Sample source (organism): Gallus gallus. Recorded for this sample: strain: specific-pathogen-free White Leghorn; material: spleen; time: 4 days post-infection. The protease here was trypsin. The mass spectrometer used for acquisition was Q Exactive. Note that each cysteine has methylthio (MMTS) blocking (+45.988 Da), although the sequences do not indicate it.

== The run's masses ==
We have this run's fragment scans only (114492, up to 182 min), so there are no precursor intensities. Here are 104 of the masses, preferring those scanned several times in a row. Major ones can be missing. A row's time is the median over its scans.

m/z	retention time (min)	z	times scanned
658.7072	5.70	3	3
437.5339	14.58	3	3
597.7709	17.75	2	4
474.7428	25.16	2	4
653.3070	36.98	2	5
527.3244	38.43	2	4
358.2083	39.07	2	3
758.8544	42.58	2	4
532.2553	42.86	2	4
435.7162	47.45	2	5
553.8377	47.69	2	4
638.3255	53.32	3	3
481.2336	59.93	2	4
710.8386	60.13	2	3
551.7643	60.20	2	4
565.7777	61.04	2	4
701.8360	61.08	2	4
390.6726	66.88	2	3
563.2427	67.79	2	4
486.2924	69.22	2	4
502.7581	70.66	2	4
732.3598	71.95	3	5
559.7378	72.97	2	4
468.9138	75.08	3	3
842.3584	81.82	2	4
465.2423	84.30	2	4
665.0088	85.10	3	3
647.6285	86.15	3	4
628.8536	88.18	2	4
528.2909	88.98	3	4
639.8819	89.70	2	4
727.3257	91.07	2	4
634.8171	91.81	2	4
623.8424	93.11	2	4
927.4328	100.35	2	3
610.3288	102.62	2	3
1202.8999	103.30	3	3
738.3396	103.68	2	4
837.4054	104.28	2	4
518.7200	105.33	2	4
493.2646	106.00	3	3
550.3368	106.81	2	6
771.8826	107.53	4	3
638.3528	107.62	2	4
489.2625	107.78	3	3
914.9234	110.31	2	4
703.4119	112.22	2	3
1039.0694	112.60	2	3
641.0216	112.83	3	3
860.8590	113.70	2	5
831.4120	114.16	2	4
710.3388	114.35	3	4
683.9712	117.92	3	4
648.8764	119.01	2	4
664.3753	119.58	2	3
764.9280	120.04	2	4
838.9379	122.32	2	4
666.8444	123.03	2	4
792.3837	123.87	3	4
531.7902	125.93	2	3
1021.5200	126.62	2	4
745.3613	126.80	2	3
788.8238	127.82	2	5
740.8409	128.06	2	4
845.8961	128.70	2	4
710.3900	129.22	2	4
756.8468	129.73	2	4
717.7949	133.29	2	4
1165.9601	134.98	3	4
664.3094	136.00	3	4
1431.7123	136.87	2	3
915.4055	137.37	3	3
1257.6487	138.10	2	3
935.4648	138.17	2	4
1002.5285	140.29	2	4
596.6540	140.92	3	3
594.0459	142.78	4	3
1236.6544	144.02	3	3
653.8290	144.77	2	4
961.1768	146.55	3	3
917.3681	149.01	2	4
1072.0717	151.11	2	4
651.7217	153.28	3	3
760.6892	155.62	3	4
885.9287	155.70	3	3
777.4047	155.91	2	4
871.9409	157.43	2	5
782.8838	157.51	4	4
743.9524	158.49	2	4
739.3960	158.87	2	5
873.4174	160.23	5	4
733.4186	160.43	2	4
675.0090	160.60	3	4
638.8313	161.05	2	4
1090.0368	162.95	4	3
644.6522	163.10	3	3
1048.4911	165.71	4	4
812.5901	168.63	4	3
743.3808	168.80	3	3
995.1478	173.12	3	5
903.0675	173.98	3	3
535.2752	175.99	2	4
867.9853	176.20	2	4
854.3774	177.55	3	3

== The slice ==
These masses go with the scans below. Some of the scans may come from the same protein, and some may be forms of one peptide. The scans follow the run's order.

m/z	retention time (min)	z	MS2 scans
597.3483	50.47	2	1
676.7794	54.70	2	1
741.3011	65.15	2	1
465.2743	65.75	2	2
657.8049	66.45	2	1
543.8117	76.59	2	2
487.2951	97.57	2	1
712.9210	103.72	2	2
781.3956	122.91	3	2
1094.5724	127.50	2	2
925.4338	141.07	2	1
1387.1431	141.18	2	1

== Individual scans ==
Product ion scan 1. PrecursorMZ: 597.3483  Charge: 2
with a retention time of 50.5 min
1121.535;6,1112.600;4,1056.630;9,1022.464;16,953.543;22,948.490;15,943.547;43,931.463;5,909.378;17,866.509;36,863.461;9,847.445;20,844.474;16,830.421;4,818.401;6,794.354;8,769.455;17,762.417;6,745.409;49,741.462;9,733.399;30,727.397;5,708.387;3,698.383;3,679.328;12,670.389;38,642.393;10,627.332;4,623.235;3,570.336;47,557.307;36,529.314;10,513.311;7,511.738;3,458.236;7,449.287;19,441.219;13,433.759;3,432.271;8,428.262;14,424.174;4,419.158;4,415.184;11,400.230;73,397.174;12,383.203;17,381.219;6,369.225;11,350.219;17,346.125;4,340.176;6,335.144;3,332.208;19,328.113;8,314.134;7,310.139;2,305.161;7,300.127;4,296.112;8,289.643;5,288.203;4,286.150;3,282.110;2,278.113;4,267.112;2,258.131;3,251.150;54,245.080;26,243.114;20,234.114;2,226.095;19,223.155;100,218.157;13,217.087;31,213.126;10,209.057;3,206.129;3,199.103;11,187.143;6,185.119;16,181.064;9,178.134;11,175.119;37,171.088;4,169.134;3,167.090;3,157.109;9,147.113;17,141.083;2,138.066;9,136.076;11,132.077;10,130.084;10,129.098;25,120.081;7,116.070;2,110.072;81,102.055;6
Peaks accounted for:
mz,ion
102.055,imm(E)
110.072,imm(H)
130.084,y1-NH3
147.113,y1
223.155,a2
251.150,b2
314.134,int PSE
332.208,b3-H2O
350.219,b3
415.184,int PSET
449.287,b4
727.397,y7-H2O
745.409,y7
762.417,b7
844.474,y8
863.461,b8
943.547,y9
1056.630,y10
Peptide: HIVVPSETIAK [confident]
Protein: Beta-galactosidase (GLB1, A0A8V0Z0Z6)
Likely co-fragmented peptide: DETNYGIPQR/2 at m/z 596.78, with y1 175.119, b3 346.125, y3 400.230, y4 513.311, y5 570.336, b5 623.235, y6 733.399, y7 847.445, y8 948.490

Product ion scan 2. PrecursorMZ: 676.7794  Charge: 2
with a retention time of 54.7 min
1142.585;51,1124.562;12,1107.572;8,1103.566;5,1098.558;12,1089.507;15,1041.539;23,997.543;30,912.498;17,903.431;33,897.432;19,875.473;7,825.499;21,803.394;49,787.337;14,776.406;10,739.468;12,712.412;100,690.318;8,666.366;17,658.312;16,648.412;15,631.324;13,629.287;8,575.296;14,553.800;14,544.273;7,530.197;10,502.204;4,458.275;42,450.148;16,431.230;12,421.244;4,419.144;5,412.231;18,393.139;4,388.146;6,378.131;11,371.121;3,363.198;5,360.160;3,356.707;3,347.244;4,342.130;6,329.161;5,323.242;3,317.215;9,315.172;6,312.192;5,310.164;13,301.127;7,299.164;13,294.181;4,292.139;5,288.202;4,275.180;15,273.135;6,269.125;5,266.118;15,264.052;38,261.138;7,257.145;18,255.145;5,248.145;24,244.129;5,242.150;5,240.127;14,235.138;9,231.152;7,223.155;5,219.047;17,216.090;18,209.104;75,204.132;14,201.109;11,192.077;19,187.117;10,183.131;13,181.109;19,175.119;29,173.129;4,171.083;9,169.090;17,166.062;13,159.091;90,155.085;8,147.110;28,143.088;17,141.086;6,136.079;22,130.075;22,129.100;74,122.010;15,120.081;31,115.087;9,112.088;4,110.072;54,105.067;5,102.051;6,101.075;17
Peaks accounted for:
mz,ion
110.072,imm(H)
122.010,a1
147.110,y1
159.091,imm(W)
264.052,b2
393.139,int NDY
412.231,y3
530.197,int NDYH
575.296,y4
690.318,y5
787.337,y6-NH3
903.431,y7
1089.507,y8
Peptide: CNWVNDYHQK [likely]
Protein: Xaa-Pro aminopeptidase 1 (XPNPEP1, A0A8V0ZD89), if the peptide is right

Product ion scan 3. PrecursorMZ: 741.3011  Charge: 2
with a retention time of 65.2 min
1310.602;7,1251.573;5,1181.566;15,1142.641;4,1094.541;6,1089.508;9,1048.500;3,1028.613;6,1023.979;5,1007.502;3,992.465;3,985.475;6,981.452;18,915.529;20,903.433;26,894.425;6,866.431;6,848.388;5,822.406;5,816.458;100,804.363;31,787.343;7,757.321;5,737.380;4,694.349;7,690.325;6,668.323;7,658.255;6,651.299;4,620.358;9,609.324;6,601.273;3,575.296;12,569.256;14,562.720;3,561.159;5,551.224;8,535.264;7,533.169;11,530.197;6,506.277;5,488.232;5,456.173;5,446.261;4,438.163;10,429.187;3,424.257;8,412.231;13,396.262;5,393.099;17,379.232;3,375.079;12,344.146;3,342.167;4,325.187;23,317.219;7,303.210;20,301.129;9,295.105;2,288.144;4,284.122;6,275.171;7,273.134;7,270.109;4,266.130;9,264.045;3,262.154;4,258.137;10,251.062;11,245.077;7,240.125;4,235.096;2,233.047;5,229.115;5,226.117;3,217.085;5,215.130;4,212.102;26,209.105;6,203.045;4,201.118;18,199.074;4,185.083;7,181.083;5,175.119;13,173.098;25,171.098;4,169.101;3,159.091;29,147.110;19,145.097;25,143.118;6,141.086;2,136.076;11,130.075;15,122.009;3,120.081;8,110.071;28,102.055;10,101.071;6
Peaks accounted for:
mz,ion
101.071,imm(Q)
102.055,a1
110.071,imm(H)
136.076,imm(Y)
147.110,y1
159.091,imm(W)
275.171,y2
375.079,b3-H2O
412.231,y3
429.187,int YHQ
530.197,int NDYH
561.159,b4-H2O
575.296,y4
690.325,y5
787.343,y6-NH3
804.363,y6
903.433,y7
1089.508,y8
Peptide: ECNWVNDYHQK [confident]
Protein: Xaa-Pro aminopeptidase 1 (XPNPEP1, A0A8V0ZD89)
Likely co-fragmented peptide: TAESLDEQYEGLK/2 at m/z 741.85, with y3 317.219, y4 446.261, y5 609.324, y6 737.380, y7 866.431, y8 981.452, y9 1094.541, y10 1181.566

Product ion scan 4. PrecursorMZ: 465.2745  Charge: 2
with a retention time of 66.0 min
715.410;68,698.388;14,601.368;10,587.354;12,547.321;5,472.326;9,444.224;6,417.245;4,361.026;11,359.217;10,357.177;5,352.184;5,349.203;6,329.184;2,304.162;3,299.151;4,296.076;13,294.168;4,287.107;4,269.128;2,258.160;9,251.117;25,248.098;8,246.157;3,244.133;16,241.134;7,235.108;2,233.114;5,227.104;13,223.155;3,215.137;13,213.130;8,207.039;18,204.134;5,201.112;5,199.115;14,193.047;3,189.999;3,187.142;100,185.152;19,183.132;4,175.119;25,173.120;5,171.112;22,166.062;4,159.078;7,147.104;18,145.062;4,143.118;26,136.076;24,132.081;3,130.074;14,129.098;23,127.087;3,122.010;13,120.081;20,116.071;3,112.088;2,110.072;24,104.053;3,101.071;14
Peaks accounted for:
mz,ion
112.088,imm(R-NH3)
175.119,y1
187.142,a2
215.137,b2
246.157,y2
329.184,b3
349.203,y6-H2O 2+
357.177,int LNE
472.326,y4
601.368,y5
698.388,y6-NH3
715.410,y6
Peptide: TLNEILAR [likely]
Protein: Beta-galactosidase (GLB1, A0A8V0Z0Z6), if the peptide is right

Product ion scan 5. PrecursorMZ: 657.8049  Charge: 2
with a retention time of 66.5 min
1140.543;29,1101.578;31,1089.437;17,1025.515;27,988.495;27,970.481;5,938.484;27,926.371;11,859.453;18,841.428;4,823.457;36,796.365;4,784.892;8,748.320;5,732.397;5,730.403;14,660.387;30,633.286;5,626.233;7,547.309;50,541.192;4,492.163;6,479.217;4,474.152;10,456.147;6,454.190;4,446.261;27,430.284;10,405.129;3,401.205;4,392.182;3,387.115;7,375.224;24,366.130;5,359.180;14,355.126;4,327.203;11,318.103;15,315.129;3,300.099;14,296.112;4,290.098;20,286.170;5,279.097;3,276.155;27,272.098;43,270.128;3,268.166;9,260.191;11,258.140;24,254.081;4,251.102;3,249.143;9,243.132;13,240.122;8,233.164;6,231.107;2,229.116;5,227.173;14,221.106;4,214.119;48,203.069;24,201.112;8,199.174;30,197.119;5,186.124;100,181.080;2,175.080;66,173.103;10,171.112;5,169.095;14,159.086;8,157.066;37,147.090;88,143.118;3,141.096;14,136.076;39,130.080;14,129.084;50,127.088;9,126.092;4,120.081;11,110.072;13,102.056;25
Peaks accounted for:
mz,ion
102.056,imm(E)
136.076,imm(Y)
276.155,y2
290.098,b3
366.130,int SDY
375.224,y3
392.182,int DYL
401.205,int TAVE
405.129,int SDSD
446.261,y4
479.217,int SDYL
547.309,y5
660.387,y6
823.457,y7
938.484,y8
1025.515,y9
1140.543,y10
Peptide: SSDSDYLTAVEK [confident]
Protein: Beta-galactosidase (GLB1, A0A8V0Z0Z6)

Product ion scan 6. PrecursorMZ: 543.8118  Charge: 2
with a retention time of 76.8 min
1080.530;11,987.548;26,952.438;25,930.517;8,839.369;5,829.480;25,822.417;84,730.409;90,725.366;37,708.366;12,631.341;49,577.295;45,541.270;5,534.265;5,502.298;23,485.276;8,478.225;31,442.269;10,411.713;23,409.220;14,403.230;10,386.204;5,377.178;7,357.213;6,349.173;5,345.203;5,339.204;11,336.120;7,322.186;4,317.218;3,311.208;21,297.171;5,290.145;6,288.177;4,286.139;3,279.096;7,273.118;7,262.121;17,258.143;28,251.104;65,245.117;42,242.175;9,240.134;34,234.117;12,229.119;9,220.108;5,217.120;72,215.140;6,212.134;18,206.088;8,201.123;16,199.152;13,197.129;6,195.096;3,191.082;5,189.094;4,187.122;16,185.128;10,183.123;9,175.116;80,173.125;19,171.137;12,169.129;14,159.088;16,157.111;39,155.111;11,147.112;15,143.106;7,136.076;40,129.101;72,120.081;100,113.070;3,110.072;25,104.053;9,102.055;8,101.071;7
Peaks accounted for:
mz,ion
102.055,imm(E)
129.101,a2
240.134,b3-H2O
258.143,b3
273.118,y2-NH3
290.145,y2
339.204,b4-H2O
357.213,b4
386.204,y3-NH3
403.230,y3
485.276,y4-NH3
502.298,y4
631.341,y5
730.409,y6
829.480,y7
930.517,y8
987.548,y9
Peptide: VGTVVEVLDR [confident]
Protein: Beta-galactosidase (GLB1, A0A8V0Z0Z6)
Likely co-fragmented peptide: DYGVLKEDEGIAYR/3 at m/z 543.27, with b2 279.096, b3 336.120, y3 409.220, y6 708.366, y8 952.438, y9 1080.530

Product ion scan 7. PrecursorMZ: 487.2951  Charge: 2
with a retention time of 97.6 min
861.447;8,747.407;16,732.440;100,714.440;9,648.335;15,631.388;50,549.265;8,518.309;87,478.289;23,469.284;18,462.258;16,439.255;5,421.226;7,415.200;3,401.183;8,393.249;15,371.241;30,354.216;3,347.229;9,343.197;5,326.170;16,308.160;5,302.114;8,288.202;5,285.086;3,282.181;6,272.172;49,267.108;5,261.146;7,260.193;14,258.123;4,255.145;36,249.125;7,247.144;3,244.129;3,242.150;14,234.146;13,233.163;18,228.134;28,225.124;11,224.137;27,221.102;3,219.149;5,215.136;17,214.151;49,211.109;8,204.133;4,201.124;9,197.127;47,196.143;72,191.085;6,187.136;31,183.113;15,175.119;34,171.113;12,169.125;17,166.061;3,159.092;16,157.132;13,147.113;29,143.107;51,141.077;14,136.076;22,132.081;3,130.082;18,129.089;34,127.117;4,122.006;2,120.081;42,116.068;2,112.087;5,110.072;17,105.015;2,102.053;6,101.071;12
Peaks accounted for:
mz,ion
101.071,a1
112.087,imm(R-NH3)
120.081,imm(F)
175.119,y1
197.127,int VP
219.149,int FV-CO
224.137,b2-H2O
225.124,b2-NH3
242.150,b2
247.144,int FV
255.145,y2-NH3
272.172,y2
326.170,b3-NH3
343.197,b3
354.216,y3-NH3
371.241,y3
439.255,b4-NH3
478.289,prec-H2O 2+
518.309,y4
631.388,y5
732.440,y6
Peptide: QLTLFVPR [confident]
Protein: Beta-galactosidase (GLB1, A0A8V0Z0Z6)

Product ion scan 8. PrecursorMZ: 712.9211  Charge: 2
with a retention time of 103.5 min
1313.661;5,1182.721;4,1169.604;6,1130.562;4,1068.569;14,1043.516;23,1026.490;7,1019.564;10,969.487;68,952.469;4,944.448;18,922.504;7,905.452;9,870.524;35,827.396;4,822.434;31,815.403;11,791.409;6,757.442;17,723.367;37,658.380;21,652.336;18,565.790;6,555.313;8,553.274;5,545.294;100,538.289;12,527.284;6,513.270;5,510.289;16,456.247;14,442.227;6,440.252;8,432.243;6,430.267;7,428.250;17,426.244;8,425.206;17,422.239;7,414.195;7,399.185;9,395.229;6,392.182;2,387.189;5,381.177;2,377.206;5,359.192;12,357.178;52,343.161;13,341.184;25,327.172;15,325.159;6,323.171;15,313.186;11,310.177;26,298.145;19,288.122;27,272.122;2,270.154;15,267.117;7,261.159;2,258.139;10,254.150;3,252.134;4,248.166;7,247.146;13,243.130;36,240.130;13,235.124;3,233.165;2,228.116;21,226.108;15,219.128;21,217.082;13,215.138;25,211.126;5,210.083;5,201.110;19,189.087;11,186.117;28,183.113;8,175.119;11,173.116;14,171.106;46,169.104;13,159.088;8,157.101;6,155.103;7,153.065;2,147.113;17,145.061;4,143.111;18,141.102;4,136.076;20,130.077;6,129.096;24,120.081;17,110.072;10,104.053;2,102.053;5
Peaks accounted for:
mz,ion
147.113,y1
215.138,a2
243.130,b2
313.186,int NVV
343.161,int ENV
357.178,b3
359.192,y3-H2O
377.206,y3
399.185,int PAET
428.250,a4
442.227,int ENVV
456.247,b4
527.284,y5-H2O
538.289,b5-NH3
545.294,y5
555.313,b5
658.380,y6
757.442,y7
870.524,y8
1182.721,y11
Peptide: IENVVLVIPAETK [confident]
Protein: Xaa-Pro aminopeptidase 1 (XPNPEP1, A0A8V0ZD89)
Likely co-fragmented peptide: LGSTVFVANLDYK/2 at m/z 713.88, with y2 310.177, y3 425.206, y5 652.336, y6 723.367, y7 822.434, y9 1068.569

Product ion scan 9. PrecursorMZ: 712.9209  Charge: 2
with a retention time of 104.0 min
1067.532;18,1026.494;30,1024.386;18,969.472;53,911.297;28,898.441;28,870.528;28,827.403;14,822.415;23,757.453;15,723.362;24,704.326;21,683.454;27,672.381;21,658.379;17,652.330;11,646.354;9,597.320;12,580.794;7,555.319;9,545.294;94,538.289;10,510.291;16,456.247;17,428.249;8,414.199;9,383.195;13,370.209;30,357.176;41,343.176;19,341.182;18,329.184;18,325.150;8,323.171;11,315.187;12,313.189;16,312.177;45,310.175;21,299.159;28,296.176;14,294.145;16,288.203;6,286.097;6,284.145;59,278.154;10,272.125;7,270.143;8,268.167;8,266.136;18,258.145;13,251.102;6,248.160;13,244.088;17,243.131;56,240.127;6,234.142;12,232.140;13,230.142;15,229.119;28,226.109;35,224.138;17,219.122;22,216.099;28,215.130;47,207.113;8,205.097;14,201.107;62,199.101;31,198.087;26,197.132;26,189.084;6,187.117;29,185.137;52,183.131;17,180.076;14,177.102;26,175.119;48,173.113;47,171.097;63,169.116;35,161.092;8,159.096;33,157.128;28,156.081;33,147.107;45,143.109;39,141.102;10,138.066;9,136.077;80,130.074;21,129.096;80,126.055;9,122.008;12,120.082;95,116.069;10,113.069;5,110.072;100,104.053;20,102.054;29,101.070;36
The same precursor as scan 8. Shared peaks include that scan's b2, b3, b4, b5, y5, y6, y7 and y8.
Peaks accounted for:
mz,ion
102.054,imm(E)
243.131,b2
248.160,y2
329.184,a3
357.176,b3
428.249,a4
456.247,b4
538.289,b5-NH3
545.294,y5
555.319,b5
658.379,y6
757.453,y7
870.528,y8
Peptide: IENVVLVIPAETK [probable]
Protein: Xaa-Pro aminopeptidase 1 (XPNPEP1, A0A8V0ZD89)

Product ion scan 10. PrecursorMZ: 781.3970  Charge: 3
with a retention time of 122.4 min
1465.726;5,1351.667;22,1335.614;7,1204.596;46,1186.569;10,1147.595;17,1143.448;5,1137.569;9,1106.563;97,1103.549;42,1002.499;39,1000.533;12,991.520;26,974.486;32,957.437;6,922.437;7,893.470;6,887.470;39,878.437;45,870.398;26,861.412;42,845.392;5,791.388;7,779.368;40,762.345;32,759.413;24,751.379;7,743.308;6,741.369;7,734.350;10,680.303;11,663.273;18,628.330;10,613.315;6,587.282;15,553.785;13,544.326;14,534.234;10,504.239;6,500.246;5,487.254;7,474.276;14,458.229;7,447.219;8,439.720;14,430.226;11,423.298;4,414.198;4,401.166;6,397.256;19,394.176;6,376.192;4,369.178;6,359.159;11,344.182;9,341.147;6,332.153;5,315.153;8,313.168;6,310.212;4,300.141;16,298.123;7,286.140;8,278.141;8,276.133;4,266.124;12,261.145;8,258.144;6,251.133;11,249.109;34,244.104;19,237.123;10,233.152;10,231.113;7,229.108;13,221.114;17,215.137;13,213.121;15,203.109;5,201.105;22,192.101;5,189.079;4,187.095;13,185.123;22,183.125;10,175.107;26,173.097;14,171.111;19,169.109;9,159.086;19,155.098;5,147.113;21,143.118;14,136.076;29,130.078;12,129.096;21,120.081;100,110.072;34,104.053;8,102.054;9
Peaks accounted for:
mz,ion
102.054,imm(E)
110.072,imm(H)
120.081,imm(F)
143.118,int LG-CO
147.113,y1
171.111,int LG
266.124,b2
276.133,b5 2+
286.140,int LGD
397.256,y3
401.166,int GDEV
439.720,b8 2+
487.254,b9-H2O 2+
534.234,b5-NH3
544.326,y4
663.273,b6-NH3
680.303,b6
751.379,a7
759.413,y6
762.345,b7-NH3
779.368,b7
861.412,b8-NH3
878.437,b8
887.470,y8
974.486,b9-NH3
991.520,b9
1002.499,y9
1103.549,y10
1204.596,y11
1351.667,y12
Peptide: QHLGDEVVLFTTDGASQFHLK [confident]
Protein: Beta-galactosidase (GLB1, A0A8V0Z0Z6)

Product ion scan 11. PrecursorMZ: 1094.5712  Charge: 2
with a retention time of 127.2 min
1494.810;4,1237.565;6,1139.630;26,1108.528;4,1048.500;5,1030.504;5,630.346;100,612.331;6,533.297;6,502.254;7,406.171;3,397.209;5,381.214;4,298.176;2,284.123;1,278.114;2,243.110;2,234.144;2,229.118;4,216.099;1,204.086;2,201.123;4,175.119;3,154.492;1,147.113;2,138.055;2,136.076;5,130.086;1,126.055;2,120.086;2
Peaks accounted for:
mz,ion
130.086,y1-NH3
136.076,imm(Y)
147.113,y1
201.123,a2
229.118,b2
234.144,y2
243.110,int NQ
278.114,int YN
284.123,int PEG
381.214,b4-H2O
397.209,int LPEG
406.171,int YNQ
533.297,y5
612.331,y6-H2O
630.346,y6
1030.504,b9-H2O
1048.500,b9
1139.630,y11
1494.810,y14
Peptide: EVIGMYNQLPEGLIPPTTSK at M+1 [probable]
Protein: Beta-galactosidase (GLB1, A0A8V0Z0Z6)

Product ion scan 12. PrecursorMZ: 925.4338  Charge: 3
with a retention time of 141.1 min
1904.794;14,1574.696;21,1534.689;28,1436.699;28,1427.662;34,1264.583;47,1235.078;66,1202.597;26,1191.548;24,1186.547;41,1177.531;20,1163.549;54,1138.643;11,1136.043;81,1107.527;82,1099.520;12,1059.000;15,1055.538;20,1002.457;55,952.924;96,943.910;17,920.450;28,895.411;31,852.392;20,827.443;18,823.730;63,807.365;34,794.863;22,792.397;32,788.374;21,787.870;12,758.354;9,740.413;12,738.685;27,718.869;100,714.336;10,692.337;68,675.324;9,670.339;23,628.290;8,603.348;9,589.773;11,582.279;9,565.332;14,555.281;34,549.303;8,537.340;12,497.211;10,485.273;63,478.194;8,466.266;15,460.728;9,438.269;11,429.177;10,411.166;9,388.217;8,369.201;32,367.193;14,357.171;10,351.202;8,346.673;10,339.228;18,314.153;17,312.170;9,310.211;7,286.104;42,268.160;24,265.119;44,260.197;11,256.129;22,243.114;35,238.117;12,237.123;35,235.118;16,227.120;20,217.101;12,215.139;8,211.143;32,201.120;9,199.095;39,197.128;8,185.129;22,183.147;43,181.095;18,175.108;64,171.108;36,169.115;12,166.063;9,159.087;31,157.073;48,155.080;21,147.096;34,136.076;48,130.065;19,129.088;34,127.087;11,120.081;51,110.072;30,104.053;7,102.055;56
Peaks accounted for:
mz,ion
102.055,imm(E)
110.072,imm(H)
120.081,imm(F)
136.076,imm(Y)
238.117,int PTG-H2O
256.129,int PTG
286.104,b3-H2O
310.211,int PLV
346.673,y5 2+
369.201,y3
460.728,y7 2+
466.266,int PTGPL
478.194,int NSEF
555.281,y4
565.332,int PTGPLV
582.279,y9 2+
692.337,y5
714.336,y11 2+
787.870,y12 2+
788.374,y12 2+ isotope
807.365,y6
823.730,y21 3+
852.392,y13 2+
920.450,y7
943.910,y15-H2O 2+
952.924,y15 2+
1002.457,y16 2+
1059.000,y17 2+
1107.527,y18 2+
1136.043,y19 2+
1163.549,y9
1186.547,y20 2+
1235.078,y21 2+
1264.583,y10
1427.662,y11
Peptide: SSEPTGPLVNSEFYTGWLDHWGHR at M+2 [confident]
Protein: Beta-galactosidase (GLB1, A0A8V0Z0Z6)

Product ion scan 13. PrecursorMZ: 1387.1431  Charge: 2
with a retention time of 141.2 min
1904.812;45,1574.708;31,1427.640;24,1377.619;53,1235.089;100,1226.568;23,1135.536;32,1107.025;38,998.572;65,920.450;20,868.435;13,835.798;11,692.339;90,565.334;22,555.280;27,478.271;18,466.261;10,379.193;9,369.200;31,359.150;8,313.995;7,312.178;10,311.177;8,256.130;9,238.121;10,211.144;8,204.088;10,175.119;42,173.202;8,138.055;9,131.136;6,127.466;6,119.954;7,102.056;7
Peaks accounted for:
mz,ion
102.056,imm(E)
175.119,y1
211.144,int PL
238.121,int PTG-H2O
256.130,int PTG
312.178,y2
369.200,y3
555.280,y4
565.334,int PTGPLV
692.339,y5
868.435,b9
920.450,y7
1226.568,y21-NH3 2+
1235.089,y21 2+
1377.619,prec-H2O 2+
1427.640,y11
1574.708,y12
1904.812,y15
Peptide: SSEPTGPLVNSEFYTGWLDHWGHR at M+1 [probable]
Protein: Beta-galactosidase (GLB1, A0A8V0Z0Z6)

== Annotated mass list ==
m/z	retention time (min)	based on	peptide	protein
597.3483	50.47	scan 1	HIVVPSETIAK	GLB1
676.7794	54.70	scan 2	CNWVNDYHQK (uncertain)	XPNPEP1, if the peptide is right
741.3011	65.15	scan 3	ECNWVNDYHQK	XPNPEP1
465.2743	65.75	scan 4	TLNEILAR (uncertain)	GLB1, if the peptide is right
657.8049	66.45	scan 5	SSDSDYLTAVEK	GLB1
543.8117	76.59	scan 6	VGTVVEVLDR	GLB1
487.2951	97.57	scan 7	QLTLFVPR	GLB1
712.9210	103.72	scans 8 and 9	IENVVLVIPAETK	XPNPEP1
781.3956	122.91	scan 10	QHLGDEVVLFTTDGASQFHLK	GLB1
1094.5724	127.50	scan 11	EVIGMYNQLPEGLIPPTTSK at M+1	GLB1
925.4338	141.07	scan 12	SSEPTGPLVNSEFYTGWLDHWGHR at M+2	GLB1
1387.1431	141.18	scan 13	SSEPTGPLVNSEFYTGWLDHWGHR at M+1	GLB1

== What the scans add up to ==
- Scans 1, 5, 6, 7, 10, 11, 12 and 13: 7 peptides of Beta-galactosidase (GLB1, A0A8V0Z0Z6). These scans cover residues 142-153, 202-222, 250-284, 345-364, 375-384 and 584-591 of its 650 residues. Scan 4 may belong here too.
- Scans 3, 8 and 9: 2 peptides of Xaa-Pro aminopeptidase 1 (XPNPEP1, A0A8V0ZD89). These scans cover residues 536-548 and 581-591 of its 623 residues. Scan 2 may belong here too.